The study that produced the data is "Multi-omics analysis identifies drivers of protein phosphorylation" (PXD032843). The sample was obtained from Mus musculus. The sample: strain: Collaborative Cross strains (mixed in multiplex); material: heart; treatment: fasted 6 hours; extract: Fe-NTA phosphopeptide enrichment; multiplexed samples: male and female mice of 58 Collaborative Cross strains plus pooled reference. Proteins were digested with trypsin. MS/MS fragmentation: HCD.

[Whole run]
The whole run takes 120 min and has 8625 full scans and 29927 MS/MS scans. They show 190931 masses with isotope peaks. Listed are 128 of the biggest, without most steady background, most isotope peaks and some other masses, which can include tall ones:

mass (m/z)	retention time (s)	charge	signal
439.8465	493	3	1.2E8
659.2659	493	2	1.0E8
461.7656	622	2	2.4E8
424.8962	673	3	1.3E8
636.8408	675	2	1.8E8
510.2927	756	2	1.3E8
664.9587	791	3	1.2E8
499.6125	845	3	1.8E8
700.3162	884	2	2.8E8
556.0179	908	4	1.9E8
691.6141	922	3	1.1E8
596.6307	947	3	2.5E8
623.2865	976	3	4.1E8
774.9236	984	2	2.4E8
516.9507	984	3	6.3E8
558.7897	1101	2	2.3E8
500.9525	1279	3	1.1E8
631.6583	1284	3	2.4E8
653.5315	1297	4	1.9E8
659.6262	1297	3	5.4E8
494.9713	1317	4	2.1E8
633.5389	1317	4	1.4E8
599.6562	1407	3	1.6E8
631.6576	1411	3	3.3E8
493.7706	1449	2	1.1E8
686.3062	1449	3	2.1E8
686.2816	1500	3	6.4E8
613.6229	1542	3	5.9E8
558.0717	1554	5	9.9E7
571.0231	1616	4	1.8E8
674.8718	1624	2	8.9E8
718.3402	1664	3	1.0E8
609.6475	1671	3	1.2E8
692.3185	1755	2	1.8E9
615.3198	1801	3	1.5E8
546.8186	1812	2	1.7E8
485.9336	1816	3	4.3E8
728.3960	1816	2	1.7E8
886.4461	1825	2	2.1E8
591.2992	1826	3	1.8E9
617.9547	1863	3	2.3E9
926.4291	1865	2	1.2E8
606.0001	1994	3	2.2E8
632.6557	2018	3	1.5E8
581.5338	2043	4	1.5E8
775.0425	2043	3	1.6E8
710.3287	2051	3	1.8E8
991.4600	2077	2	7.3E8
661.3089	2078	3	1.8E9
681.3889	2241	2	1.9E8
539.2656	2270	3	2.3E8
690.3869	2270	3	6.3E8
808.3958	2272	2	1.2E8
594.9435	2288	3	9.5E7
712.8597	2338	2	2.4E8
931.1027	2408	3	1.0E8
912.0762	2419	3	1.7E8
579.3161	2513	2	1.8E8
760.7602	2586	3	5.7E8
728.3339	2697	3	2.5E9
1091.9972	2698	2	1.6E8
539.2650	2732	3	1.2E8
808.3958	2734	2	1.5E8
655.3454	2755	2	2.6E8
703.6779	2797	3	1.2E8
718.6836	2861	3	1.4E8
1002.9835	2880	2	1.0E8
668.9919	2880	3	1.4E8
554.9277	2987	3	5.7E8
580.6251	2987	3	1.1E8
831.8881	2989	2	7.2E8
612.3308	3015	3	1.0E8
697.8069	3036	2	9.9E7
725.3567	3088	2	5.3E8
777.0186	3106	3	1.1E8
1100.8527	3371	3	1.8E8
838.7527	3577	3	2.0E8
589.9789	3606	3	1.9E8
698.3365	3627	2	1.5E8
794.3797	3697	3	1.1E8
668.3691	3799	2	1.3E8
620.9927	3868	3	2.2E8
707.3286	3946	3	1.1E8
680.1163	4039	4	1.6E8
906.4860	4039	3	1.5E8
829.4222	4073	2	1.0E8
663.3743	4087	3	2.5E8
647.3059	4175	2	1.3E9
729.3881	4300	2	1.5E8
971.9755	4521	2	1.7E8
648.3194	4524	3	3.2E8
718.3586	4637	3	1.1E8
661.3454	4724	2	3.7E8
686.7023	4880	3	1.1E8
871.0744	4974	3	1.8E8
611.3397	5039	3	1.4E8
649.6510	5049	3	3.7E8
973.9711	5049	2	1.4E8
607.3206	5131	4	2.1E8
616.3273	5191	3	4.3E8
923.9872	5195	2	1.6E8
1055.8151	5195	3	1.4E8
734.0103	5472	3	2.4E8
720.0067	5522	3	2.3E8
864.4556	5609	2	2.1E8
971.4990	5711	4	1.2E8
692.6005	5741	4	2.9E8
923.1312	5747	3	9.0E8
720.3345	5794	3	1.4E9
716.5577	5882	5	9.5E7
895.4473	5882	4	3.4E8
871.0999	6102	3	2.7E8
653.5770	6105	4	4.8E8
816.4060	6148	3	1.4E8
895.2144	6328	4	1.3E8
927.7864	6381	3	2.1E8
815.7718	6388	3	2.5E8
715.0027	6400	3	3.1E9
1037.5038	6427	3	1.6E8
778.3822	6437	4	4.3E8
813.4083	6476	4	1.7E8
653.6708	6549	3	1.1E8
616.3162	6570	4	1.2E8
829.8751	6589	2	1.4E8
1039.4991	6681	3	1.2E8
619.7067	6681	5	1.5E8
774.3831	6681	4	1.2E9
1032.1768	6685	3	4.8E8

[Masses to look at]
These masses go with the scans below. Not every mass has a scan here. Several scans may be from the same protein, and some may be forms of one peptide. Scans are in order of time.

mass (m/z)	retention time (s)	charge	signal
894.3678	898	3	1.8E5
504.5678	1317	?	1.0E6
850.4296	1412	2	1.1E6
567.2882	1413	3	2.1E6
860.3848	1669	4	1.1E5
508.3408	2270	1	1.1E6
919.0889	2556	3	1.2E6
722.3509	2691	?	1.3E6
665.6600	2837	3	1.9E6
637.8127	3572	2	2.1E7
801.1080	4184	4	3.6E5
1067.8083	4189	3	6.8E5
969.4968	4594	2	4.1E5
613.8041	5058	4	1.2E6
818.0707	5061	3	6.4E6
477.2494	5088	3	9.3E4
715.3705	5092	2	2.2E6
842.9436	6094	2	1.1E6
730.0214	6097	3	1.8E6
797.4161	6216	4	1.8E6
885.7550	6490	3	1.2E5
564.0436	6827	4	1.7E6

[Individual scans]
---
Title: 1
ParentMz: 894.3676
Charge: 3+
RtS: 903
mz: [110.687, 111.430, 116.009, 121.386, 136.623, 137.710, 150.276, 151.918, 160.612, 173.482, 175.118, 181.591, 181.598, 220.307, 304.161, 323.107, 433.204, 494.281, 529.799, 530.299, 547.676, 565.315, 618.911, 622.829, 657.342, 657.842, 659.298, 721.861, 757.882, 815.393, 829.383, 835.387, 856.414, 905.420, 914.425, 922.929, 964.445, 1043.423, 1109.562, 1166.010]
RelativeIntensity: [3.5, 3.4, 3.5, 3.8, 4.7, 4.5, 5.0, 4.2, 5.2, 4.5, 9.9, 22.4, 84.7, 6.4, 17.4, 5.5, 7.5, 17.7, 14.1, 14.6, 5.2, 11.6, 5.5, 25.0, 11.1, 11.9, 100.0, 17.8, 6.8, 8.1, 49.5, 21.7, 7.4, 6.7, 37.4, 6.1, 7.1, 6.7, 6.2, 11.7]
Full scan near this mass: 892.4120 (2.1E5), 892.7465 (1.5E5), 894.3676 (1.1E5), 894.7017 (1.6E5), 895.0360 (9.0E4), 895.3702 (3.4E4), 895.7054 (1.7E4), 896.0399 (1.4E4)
Fragment matches: y1 +R = 175.12; y2 +E = 304.16; y3 +E = 433.20; y5 +PE = 659.30; b7++ = 494.28; b8++ +A = 529.80; b9++ +A = 565.32; b10++ +D = 622.83; y9-H3PO4 = 1043.42; b11-H3PO4++ = 657.34; b12-H3PO4++ = 721.86; b8++ M+1 = 530.30; b11-H3PO4++ M+1 = 657.84
Plausible peptides:
1) [TMTpro]-RGPAETAAADS[Phospho]EADT[Phospho]DPEEER [high]

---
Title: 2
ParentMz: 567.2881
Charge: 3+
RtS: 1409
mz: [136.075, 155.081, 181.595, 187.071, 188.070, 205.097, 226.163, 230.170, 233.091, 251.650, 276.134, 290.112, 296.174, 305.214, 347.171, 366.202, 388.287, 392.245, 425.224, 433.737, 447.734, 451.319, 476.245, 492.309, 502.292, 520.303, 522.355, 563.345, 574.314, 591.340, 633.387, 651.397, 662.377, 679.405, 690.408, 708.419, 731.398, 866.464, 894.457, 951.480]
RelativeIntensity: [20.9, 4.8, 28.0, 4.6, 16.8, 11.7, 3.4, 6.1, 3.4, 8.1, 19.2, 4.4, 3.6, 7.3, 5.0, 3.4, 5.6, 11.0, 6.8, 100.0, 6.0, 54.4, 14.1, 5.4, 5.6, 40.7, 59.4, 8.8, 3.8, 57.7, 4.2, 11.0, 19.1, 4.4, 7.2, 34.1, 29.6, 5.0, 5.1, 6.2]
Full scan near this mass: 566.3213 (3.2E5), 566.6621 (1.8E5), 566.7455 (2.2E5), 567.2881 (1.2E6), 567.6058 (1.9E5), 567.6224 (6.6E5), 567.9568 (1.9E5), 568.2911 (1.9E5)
Fragment matches: y1 +K[TMTpro] = 451.32; y1++ = 226.16; y2 +A = 522.36; y3 +E = 651.40; y4 +G = 708.42; b1 +[TMTpro]-S = 392.25; b2 +Q = 520.30; b3 +A = 591.34; b4 +A = 662.38; y3-H2O = 633.39; y4-H2O = 690.41; b2-H2O = 502.29; b3-NH3 = 574.31; b5-H3PO4 = 731.40; b6-H3PO4 = 894.46; b7-H3PO4 = 951.48; a2 = 492.31; a3 = 563.35; int. GE = 187.07; imm(Y) = 136.08; whole tag = 305.21
Plausible peptides:
1) [TMTpro]-SQAAS[Phospho]YGEAK[TMTpro] [high]

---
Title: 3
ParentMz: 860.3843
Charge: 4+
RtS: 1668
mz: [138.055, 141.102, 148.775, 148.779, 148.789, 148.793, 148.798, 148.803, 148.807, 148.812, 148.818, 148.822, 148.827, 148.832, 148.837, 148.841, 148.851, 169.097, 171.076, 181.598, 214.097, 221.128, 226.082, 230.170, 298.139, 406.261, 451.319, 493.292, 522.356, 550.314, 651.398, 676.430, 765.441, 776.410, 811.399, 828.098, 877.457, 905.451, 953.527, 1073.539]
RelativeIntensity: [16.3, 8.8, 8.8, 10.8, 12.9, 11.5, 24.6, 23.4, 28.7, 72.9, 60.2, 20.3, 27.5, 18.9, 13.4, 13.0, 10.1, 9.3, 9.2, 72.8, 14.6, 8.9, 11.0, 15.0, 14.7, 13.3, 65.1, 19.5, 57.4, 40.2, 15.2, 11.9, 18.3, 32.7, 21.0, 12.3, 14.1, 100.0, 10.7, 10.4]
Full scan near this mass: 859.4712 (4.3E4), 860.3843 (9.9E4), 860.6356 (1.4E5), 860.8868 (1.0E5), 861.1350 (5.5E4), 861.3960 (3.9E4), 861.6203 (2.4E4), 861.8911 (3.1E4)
Fragment matches: y1 +K[TMTpro] = 451.32; y2 +A = 522.36; y3 +E = 651.40; y4 +N = 765.44; y6 +ST = 953.53; b1 +[TMTpro]-T = 406.26; b2 +S = 493.29; b3 +G = 550.31; b5 +PE = 776.41; b6 +E = 905.45; b8 +PA = 1073.54; a6 = 877.46; int. EPA = 298.14
Plausible peptides:
1) [TMTpro]-TSGPEEPAENQEETENEET[Phospho]STNEAK[TMTpro] [low]
2) [TMTpro]-TSGPEEPAENQEET[Phospho]ENEETSTNEAK[TMTpro] [very low]
3) [TMTpro]-TSGPEEPAENQEETENEETS[Phospho]TNEAK[TMTpro] [very low]
The peaks do not settle the modification site.

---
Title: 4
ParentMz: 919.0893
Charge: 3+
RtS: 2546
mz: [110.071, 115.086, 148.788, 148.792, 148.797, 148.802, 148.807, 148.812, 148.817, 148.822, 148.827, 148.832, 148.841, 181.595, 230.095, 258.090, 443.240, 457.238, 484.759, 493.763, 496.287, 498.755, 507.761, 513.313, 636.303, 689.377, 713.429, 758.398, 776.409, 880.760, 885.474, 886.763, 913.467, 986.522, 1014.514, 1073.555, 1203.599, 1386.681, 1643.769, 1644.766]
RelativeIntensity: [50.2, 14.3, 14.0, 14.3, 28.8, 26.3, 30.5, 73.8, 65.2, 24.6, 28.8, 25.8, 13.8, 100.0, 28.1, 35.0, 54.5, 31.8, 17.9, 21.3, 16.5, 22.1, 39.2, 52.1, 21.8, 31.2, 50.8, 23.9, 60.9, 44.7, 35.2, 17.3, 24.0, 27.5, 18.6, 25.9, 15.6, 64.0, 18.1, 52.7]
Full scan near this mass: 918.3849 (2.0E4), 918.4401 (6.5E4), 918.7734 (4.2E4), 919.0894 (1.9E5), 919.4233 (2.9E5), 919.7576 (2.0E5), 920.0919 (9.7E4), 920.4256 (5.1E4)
Fragment matches: y4 = 513.31; y6 +TV = 713.43; y8 +GD = 885.47; y8++ = 443.24; y9 +T = 986.52; y9++ = 493.76; y10 +S = 1073.56; y13 +PSE = 1386.68; y15 +PC[Carbamidomethyl] = 1643.77; y4-NH3 = 496.29; y9-H2O++ = 484.76; b4-H3PO4 = 689.38; b5-H3PO4 = 776.41; b6-H3PO4 = 913.47; b6-H3PO4++ = 457.24; b7-H3PO4 = 1014.51; b7-H3PO4++ = 507.76; b9-H3PO4++ = 636.30; int. PC[Carbamidomethyl]-CO = 230.10; int. PC[Carbamidomethyl] = 258.09; imm(H) = 110.07
Plausible peptides:
1) [TMTpro]-S[Phospho]VSESHTPC[Carbamidomethyl]PSESTGDTVPLQR [low]
2) [TMTpro]-SVS[Phospho]ESHTPC[Carbamidomethyl]PSESTGDTVPLQR [very low]
3) [TMTpro]-SVSES[Phospho]HTPC[Carbamidomethyl]PSESTGDTVPLQR [very low]
The peaks do not settle the modification site.

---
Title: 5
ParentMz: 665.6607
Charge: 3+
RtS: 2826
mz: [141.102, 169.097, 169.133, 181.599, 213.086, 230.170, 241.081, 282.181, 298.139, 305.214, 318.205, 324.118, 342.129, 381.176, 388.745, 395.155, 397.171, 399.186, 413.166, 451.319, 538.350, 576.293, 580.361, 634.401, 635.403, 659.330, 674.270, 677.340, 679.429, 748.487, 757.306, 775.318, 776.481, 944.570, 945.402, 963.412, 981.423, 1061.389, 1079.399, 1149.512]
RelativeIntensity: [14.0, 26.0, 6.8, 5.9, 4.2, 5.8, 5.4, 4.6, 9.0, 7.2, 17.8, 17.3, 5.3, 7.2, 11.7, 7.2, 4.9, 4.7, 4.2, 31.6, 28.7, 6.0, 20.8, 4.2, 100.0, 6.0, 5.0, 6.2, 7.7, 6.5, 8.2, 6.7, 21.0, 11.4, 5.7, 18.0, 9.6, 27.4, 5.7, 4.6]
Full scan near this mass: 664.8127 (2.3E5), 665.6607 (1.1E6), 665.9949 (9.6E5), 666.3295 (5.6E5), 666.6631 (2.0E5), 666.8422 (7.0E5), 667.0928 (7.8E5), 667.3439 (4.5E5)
Fragment matches: y1 +K[TMTpro] = 451.32; y2 +S = 538.35; y3 +P = 635.40; y3++ = 318.21; y4 +L = 748.49; b3 +[TMTpro]-SS[Phospho]D = 674.27; b4 +T = 775.32; b7 +C[Carbamidomethyl]GS = 1079.40; b3-H3PO4 = 576.29; b4-H3PO4 = 677.34; b4-H2O = 757.31; b7-H3PO4 = 981.42; b7-H2O = 1061.39; b9-H3PO4 = 1149.51; int. PA-CO = 141.10; int. PA = 169.10; int. PAL = 282.18; whole tag = 305.21
Plausible peptides:
1) [TMTpro]-SS[Phospho]DTC[Carbamidomethyl]GSPALPSK[TMTpro] [low]
2) [TMTpro]-S[Phospho]SDTC[Carbamidomethyl]GSPALPSK[TMTpro] [low]
The peaks do not settle the modification site.

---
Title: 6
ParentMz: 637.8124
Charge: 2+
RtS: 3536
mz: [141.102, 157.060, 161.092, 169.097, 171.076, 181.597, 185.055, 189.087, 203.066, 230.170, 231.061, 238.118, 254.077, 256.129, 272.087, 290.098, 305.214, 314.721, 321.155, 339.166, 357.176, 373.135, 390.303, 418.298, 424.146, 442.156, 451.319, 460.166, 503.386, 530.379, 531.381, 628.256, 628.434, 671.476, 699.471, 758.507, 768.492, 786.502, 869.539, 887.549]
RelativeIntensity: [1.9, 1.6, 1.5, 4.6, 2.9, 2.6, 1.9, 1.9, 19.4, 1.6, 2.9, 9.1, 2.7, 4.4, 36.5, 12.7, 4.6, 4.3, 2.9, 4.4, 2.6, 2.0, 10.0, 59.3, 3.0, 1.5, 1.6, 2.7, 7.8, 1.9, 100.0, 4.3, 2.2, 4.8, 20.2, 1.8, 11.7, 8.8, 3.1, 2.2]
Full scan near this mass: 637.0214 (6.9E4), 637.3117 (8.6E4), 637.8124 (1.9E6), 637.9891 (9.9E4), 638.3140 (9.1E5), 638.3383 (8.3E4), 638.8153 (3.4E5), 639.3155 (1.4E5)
Fragment matches: b1 +[TMTpro]-L = 418.30; b2 +I = 531.38; b3 +P = 628.43; b4 +A = 699.47; b5 +S = 786.50; b6 +T = 887.55; y2-H3PO4 = 203.07; y3-H3PO4 = 290.10; b5-H2O = 768.49; b6-H2O = 869.54; a1 = 390.30; a2 = 503.39; a4 = 671.48; a5 = 758.51; int. PA-CO = 141.10; int. ST-CO = 161.09; int. PA = 169.10; int. ST-H2O = 171.08; int. ST = 189.09; int. PAS-H2O = 238.12; int. PAS = 256.13; int. PAST = 357.18; whole tag = 305.21
Plausible peptides:
1) [TMTpro]-LIPASTSS[Phospho]D [medium]
2) [TMTpro]-LIPASTS[Phospho]SD [very low]
The peaks do not settle the modification site.

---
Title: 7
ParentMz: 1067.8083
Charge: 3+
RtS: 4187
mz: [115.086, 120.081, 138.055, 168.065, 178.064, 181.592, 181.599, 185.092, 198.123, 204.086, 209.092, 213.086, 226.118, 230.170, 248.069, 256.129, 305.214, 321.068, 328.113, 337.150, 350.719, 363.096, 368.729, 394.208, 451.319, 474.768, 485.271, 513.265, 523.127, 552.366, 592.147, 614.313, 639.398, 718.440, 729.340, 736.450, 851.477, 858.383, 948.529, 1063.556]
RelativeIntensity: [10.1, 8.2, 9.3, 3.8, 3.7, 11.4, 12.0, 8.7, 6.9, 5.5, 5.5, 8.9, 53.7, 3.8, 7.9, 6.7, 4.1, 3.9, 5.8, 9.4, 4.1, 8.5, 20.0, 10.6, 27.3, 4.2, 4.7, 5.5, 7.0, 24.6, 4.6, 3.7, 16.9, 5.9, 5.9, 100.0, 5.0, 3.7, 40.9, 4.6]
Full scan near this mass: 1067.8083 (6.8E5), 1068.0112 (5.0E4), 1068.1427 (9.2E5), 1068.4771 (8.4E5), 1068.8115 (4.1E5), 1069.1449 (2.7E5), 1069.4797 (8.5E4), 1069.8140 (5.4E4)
Fragment matches: y1 +K[TMTpro] = 451.32; y2 +T = 552.37; y3 +S = 639.40; y4 +P = 736.45; y4++ = 368.73; y5 +D = 851.48; y6 +P = 948.53; y6++ = 474.77; y7 +D = 1063.56; y4-H2O = 718.44; int. PS = 185.09; int. PQ-CO = 198.12; int. DP = 213.09; int. PQ = 226.12; int. SC[Carbamidomethyl] = 248.07; int. PAS = 256.13; int. C[Carbamidomethyl]C[Carbamidomethyl] = 321.07; int. DPD = 328.11; int. C[Carbamidomethyl]SD = 363.10; int. PQPA = 394.21; int. PASSGL = 513.27; int. C[Carbamidomethyl]C[Carbamidomethyl]SD = 523.13; imm(F) = 120.08; whole tag = 305.21
Plausible peptides:
1) [Acetyl]-AEPQPASSGLTDETAFSC[Carbamidomethyl]C[Carbamidomethyl]SDPDPSTK[TMTpro] [fairly high]

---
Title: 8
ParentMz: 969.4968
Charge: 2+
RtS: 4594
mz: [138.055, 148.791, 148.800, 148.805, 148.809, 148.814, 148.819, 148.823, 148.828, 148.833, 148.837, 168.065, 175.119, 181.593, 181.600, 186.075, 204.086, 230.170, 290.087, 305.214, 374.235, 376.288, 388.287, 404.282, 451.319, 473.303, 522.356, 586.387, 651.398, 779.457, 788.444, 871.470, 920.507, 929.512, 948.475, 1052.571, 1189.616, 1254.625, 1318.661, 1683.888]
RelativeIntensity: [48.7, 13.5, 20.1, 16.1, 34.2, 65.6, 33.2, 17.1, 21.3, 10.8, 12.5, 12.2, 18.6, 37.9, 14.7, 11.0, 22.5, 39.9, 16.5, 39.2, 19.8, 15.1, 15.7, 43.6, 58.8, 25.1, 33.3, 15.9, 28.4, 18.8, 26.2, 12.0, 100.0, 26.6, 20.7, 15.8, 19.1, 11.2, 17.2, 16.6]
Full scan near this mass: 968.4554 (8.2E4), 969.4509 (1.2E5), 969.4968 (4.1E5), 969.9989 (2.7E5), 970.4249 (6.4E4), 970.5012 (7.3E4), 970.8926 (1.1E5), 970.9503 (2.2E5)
Fragment matches: y1 +K[TMTpro] = 451.32; y2 +A = 522.36; y3 +E = 651.40; y4 +Q = 779.46; y6 +C[Carbamidomethyl]I = 1052.57; y8 +SD = 1254.63; b1 +[TMTpro]-V = 404.28; b2-H3PO4 = 473.30; b3-H3PO4 = 586.39; b5-H3PO4 = 788.44; b6-H3PO4 = 948.48; b8-H3PO4 = 1189.62; b9-H3PO4 = 1318.66; a1 = 376.29; p-H3PO4++ = 920.51; whole tag = 305.21
Plausible peptides:
1) [TMTpro]-VS[Phospho]LSDC[Carbamidomethyl]IQEAK[TMTpro] [high]

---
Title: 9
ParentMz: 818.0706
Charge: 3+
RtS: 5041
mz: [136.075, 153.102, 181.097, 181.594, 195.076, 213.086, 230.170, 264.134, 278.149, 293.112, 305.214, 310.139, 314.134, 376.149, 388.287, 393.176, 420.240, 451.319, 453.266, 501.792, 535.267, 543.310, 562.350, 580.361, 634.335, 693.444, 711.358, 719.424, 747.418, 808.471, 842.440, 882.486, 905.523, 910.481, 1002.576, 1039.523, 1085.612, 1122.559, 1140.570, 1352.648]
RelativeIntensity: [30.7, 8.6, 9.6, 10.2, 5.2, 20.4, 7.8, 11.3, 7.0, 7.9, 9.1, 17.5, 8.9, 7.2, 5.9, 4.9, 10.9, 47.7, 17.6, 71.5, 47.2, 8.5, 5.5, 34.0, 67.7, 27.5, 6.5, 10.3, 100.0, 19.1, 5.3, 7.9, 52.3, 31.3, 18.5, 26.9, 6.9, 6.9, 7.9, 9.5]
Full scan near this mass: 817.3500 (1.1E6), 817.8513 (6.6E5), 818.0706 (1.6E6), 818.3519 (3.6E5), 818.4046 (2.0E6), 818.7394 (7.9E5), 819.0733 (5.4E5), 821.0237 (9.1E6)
Fragment matches: y1 +K[TMTpro] = 451.32; y2 +E = 580.36; y3 +L = 693.44; y4 +D = 808.47; y5 +P = 905.52; y5++ = 453.27; y6 +P = 1002.58; y6++ = 501.79; b1 +[TMTpro]-D = 420.24; b2 +D = 535.27; b3 +V = 634.34; b4 +L = 747.42; b5 +Y = 910.48; b6 +E = 1039.52; b7 +T = 1140.57; y2-H2O = 562.35; y7-H3PO4 = 1085.61; y7-H3PO4++ = 543.31; b7-H2O = 1122.56; b9-H3PO4 = 1352.65; a4 = 719.42; a5 = 882.49; int. PD = 213.09; int. YE = 293.11; int. PPD = 310.14; imm(Y) = 136.08; whole tag = 305.21
Plausible peptides:
1) [TMTpro]-DDVLYETET[Phospho]PPDLEK[TMTpro] [high]

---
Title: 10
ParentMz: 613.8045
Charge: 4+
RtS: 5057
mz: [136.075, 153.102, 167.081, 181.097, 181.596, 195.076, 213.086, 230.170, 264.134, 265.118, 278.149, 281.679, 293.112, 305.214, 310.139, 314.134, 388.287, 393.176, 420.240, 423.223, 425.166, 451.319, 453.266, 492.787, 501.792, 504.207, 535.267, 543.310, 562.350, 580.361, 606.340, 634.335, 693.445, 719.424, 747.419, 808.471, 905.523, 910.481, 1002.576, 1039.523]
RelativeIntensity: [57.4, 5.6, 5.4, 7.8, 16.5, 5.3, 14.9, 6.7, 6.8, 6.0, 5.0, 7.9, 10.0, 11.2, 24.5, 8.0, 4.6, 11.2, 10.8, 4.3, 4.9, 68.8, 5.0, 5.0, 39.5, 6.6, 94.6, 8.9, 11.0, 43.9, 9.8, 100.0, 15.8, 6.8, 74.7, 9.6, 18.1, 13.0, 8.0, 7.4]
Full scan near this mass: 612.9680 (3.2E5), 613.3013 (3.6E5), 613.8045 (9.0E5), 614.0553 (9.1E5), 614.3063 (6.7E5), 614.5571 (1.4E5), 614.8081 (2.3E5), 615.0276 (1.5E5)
The same neutral mass as scan 9, in a different charge state and at about the same time. The peaks in common include scan 9's y1, y2, y3, y4, y5, y5++, y6 and y6++.
Fragment matches: y1 +K[TMTpro] = 451.32; y2 +E = 580.36; y3 +L = 693.45; y4 +D = 808.47; y5 +P = 905.52; y5++ = 453.27; y6 +P = 1002.58; y6++ = 501.79; b1 +[TMTpro]-D = 420.24; b2 +D = 535.27; b3 +V = 634.34; b4 +L = 747.42; b5 +Y = 910.48; b6 +E = 1039.52; y2-H2O = 562.35; y2-H2O++ = 281.68; y6-H2O++ = 492.79; y7-H3PO4++ = 543.31; a3 = 606.34; a4 = 719.42; int. PD = 213.09; int. YE-CO = 265.12; int. YE = 293.11; int. PPD = 310.14; int. PPDL = 423.22; imm(Y) = 136.08; whole tag = 305.21
Plausible peptides:
1) [TMTpro]-DDVLYETET[Phospho]PPDLEK[TMTpro] [fairly high]
2) [TMTpro]-DDVLYET[Phospho]ETPPDLEK[TMTpro] [very low]
The peaks do not settle the modification site.

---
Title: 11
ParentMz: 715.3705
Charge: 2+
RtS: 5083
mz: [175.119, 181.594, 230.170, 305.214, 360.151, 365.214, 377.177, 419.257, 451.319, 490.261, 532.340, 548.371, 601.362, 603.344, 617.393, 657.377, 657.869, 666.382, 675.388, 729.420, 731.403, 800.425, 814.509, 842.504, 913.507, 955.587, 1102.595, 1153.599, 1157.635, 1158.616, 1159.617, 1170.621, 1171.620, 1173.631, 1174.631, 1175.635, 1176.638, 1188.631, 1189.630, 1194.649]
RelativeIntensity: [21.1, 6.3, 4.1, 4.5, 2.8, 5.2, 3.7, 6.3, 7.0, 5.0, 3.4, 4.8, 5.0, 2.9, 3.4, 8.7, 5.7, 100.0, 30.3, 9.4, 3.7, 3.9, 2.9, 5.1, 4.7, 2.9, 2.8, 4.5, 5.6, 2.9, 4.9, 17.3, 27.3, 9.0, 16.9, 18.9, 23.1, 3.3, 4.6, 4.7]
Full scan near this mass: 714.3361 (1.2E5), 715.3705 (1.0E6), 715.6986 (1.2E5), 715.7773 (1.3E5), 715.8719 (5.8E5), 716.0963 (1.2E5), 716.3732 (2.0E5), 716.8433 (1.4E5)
Fragment matches: y1 +R = 175.12; y3 +SD = 377.18; y4 +L = 490.26; y5 +I = 603.34; y6 +Q = 731.40; b1 +[TMTpro]-N = 419.26; b2 +L = 532.34; y3-NH3 = 360.15; y7-H3PO4 = 800.43; y8-H3PO4 = 913.51; b3-H3PO4 = 601.36; b4-H3PO4 = 729.42; b5-H3PO4 = 842.50; b6-H3PO4 = 955.59; p-H3PO4++ = 666.38; whole tag = 305.21
Plausible peptides:
1) [TMTpro]-NLS[Phospho]QILSDR [high]

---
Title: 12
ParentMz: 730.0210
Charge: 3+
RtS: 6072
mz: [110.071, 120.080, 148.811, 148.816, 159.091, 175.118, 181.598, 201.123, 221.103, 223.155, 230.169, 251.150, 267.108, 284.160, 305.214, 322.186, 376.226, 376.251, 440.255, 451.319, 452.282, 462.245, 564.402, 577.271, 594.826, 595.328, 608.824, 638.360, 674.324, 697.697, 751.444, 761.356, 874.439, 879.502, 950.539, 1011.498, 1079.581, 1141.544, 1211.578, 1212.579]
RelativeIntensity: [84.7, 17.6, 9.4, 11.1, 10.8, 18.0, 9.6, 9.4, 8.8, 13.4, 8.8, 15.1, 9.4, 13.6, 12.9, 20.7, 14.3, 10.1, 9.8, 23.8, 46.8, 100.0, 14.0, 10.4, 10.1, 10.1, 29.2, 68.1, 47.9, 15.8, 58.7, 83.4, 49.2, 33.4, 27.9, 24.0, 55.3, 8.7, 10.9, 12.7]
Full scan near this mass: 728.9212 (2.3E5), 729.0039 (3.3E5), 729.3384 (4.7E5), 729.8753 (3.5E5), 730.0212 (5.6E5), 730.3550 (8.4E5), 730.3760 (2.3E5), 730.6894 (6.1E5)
Fragment matches: y1 +R = 175.12; y2 +F = 322.19; b1 +[TMTpro]-F = 452.28; b2 +W = 638.36; b3 +L = 751.44; b4 +Q = 879.50; b5 +A = 950.54; b6 +E = 1079.58; b7++ +H = 608.82; y4-H3PO4 = 462.25; y5-H3PO4 = 577.27; y6-H3PO4 = 674.32; y7-H3PO4 = 761.36; y8-H3PO4 = 874.44; y9-H3PO4 = 1011.50; y11-H3PO4 = 1211.58; int. LS = 201.12; int. HL-CO = 223.16; int. HL = 251.15; int. EH = 267.11; imm(H) = 110.07; imm(F) = 120.08; imm(W) = 159.09; whole tag = 305.21; y11-H3PO4 M+1 = 1212.58
Plausible peptides:
1) [TMTpro]-FWLQAEHLSPDAS[Phospho]FR [high]

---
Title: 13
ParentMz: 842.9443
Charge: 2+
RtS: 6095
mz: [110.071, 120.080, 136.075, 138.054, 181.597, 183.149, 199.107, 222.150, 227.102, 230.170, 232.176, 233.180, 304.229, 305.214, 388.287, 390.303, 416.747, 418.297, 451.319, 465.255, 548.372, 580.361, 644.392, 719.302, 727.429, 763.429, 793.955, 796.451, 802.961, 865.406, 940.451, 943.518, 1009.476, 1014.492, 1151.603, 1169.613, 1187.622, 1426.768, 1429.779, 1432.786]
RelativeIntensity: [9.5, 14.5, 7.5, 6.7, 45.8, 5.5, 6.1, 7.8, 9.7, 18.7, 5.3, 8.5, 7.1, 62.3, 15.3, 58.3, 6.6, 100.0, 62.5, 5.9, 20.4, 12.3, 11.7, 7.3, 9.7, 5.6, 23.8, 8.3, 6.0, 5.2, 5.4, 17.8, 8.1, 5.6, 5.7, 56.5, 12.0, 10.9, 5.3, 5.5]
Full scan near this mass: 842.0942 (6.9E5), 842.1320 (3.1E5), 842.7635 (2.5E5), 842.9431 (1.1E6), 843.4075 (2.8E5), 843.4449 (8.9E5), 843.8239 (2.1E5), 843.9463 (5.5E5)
Fragment matches: y1 +K[TMTpro] = 451.32; y2 +E = 580.36; y3 +F = 727.43; b1 +[TMTpro]-L = 418.30; b3 +PE = 644.39; y4-H3PO4 = 796.45; y5-H3PO4 = 943.52; y7-H3PO4 = 1169.61; b5-H2O = 940.45; a1 = 390.30; p-H3PO4++ = 793.96; int. PE-CO = 199.11; int. PE = 227.10; imm(F) = 120.08; whole tag = 305.21
Plausible peptides:
1) [TMTpro]-LPEFS[Phospho]FEK[TMTpro] [fairly high]

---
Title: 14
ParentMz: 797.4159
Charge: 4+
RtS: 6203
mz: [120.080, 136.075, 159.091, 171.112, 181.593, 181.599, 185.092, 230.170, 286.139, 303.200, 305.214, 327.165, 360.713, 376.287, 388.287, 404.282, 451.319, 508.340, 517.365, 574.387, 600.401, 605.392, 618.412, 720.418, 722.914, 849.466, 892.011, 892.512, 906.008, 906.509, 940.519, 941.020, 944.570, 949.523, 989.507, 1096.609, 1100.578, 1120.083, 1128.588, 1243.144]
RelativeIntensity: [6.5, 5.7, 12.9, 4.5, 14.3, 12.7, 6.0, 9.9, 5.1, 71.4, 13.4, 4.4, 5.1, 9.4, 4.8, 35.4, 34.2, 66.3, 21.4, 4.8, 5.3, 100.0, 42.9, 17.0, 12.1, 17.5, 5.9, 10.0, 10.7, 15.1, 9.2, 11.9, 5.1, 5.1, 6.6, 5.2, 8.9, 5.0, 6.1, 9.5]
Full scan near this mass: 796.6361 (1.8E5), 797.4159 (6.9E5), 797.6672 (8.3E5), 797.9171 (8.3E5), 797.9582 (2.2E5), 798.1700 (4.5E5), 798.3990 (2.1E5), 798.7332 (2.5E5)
Fragment matches: y1 +K[TMTpro] = 451.32; y2 +G = 508.34; y3 +P = 605.39; y3++ = 303.20; y4 +D = 720.42; y4++ = 360.71; b1 +[TMTpro]-V = 404.28; b2 +L = 517.37; b3 +T = 618.41; b6 +PTQ = 944.57; b10++ = 722.91; b3-H2O = 600.40; b13-H3PO4++ = 849.47; b14-H3PO4++ = 906.01; b15-H3PO4++ = 949.52; b15-H2O++ = 989.51; b18-H3PO4++ = 1128.59; a1 = 376.29; int. GL = 171.11; int. PS = 185.09; int. DGL = 286.14; int. PTQ = 327.17; imm(W) = 159.09; whole tag = 305.21; b14-H3PO4++ M+1 = 906.51
Plausible peptides:
1) [TMTpro]-VLTPTQVMNRPSS[Phospho]ISWDGLDPGK[TMTpro] [low]
2) [TMTpro]-VLTPTQVMNRPS[Phospho]SISWDGLDPGK[TMTpro] [low]
The peaks do not settle the modification site.

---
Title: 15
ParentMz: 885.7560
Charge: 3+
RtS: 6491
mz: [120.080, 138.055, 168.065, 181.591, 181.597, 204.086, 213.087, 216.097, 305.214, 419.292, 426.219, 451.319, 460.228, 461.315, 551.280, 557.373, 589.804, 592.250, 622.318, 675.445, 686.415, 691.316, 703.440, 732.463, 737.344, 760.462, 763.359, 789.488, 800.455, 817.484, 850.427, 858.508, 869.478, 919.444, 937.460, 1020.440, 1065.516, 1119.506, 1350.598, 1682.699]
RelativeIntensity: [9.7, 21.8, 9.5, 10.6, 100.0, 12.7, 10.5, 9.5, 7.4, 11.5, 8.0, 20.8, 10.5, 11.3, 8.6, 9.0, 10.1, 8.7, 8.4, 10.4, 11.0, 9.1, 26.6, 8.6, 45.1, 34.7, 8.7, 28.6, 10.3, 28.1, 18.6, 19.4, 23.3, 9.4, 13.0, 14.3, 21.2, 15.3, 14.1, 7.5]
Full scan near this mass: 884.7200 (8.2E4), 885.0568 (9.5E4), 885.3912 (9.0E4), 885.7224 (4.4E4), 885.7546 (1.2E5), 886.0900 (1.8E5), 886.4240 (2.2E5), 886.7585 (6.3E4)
Fragment matches: y4 = 592.25; y5 +V = 691.32; y8 +EEA = 1020.44; y9 +V = 1119.51; b2 +[TMTpro]-MD = 551.28; b3 +A = 622.32; b4 +D = 737.34; b5 +L = 850.43; b6 +S = 937.46; b7 +Q = 1065.52; b6-H2O = 919.44; whole tag = 305.21
Plausible peptides:
1) [TMTpro]-MDADLSQLQTEVEEAVQEC[Carbamidomethyl]R [high]

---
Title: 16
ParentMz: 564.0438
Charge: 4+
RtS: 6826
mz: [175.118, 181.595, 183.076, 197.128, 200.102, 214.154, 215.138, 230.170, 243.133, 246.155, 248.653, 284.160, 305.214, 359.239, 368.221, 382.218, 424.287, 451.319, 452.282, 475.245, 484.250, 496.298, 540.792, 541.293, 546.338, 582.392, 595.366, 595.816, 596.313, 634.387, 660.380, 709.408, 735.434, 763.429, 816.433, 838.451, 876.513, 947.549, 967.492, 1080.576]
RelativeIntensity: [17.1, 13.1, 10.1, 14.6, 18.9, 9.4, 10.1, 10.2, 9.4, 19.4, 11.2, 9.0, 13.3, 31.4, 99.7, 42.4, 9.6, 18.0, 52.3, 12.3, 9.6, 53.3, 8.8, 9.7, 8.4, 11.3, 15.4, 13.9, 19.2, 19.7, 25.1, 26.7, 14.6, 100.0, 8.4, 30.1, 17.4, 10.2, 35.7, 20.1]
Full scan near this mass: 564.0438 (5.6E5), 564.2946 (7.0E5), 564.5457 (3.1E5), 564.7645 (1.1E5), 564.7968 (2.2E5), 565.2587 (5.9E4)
Fragment matches: y1 +R = 175.12; y2 +A = 246.16; y3 +L = 359.24; y4 +H = 496.30; y4++ = 248.65; y5 +V = 595.37; y6 +N = 709.41; y7 +E = 838.45; y8 +E = 967.49; y8++ = 484.25; y9 +L = 1080.58; y9++ = 540.79; b1 +[TMTpro]-F = 452.28; y8-H2O++ = 475.25; y10-H2O++ = 595.82; y10-NH3++ = 596.31; b3-H3PO4 = 634.39; b4-H3PO4 = 763.43; b5-H3PO4 = 876.51; b6-H3PO4 = 947.55; a1 = 424.29; int. AQ = 200.10; int. EL-CO = 215.14; int. EL = 243.13; whole tag = 305.21; y9++ M+1 = 541.29
Plausible peptides:
1) [TMTpro]-FLS[Phospho]ELAQLEENVHLAR [high]

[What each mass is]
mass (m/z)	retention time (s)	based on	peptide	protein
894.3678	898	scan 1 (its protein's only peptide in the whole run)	[TMTpro]-RGPAETAAADS[Phospho]EADT[Phospho]DPEEER	Fbxo31 (rests on one peptide)
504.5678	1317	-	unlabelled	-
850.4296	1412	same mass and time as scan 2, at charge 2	[TMTpro]-SQAAS[Phospho]YGEAK[TMTpro]	Myom2
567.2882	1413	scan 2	[TMTpro]-SQAAS[Phospho]YGEAK[TMTpro]	Myom2
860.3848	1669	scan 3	[TMTpro]-TSGPEEPAENQEETENEET[Phospho]STNEAK[TMTpro] (site uncertain)	Lnpk
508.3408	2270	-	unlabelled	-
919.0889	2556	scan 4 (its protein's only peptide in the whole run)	[TMTpro]-S[Phospho]VSESHTPC[Carbamidomethyl]PSESTGDTVPLQR (site uncertain)	Tbc1d22a (rests on one peptide)
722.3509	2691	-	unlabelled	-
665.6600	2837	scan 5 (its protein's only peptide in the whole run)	[TMTpro]-SS[Phospho]DTC[Carbamidomethyl]GSPALPSK[TMTpro] (site uncertain)	Apbb1ip (rests on one peptide)
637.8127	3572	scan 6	[TMTpro]-LIPASTSS[Phospho]D (site uncertain)	Myom2
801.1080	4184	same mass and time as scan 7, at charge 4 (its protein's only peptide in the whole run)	[Acetyl]-AEPQPASSGLTDETAFSC[Carbamidomethyl]C[Carbamidomethyl]SDPDPSTK[TMTpro]	Glo1 (rests on one peptide)
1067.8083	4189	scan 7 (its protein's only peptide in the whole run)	[Acetyl]-AEPQPASSGLTDETAFSC[Carbamidomethyl]C[Carbamidomethyl]SDPDPSTK[TMTpro]	Glo1 (rests on one peptide)
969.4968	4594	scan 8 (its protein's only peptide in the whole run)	[TMTpro]-VS[Phospho]LSDC[Carbamidomethyl]IQEAK[TMTpro]	Ccdc69 (rests on one peptide)
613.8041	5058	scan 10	[TMTpro]-DDVLYETET[Phospho]PPDLEK[TMTpro] (site uncertain)	Myom2
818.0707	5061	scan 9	[TMTpro]-DDVLYETET[Phospho]PPDLEK[TMTpro]	Myom2
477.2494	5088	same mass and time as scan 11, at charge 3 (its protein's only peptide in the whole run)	[TMTpro]-NLS[Phospho]QILSDR	Stom (rests on one peptide)
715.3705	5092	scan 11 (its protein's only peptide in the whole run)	[TMTpro]-NLS[Phospho]QILSDR	Stom (rests on one peptide)
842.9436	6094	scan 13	[TMTpro]-LPEFS[Phospho]FEK[TMTpro]	Lnpk
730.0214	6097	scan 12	[TMTpro]-FWLQAEHLSPDAS[Phospho]FR	Myom2
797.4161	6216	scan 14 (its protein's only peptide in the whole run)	[TMTpro]-VLTPTQVMNRPSS[Phospho]ISWDGLDPGK[TMTpro] (site uncertain)	Pebp1 (rests on one peptide)
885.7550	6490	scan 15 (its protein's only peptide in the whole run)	[TMTpro]-MDADLSQLQTEVEEAVQEC[Carbamidomethyl]R	Myh7 (rests on one peptide)
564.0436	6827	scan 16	[TMTpro]-FLS[Phospho]ELAQLEENVHLAR	Myom2

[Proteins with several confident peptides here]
- Scans 2, 6, 9, 10, 12 and 16: 5 peptides of Myomesin 2 (Myom2, Q14BI5). These scans cover residues 91-100, 104-119, 1034-1048, 1166-1180 and 1455-1463 of its 1463 residues.
- Scans 3 and 13: 2 peptides of Endoplasmic reticulum junction formation protein lunapark (Lnpk, Q7TQ95). These scans cover residues 312-319 and 379-403 of its 425 residues.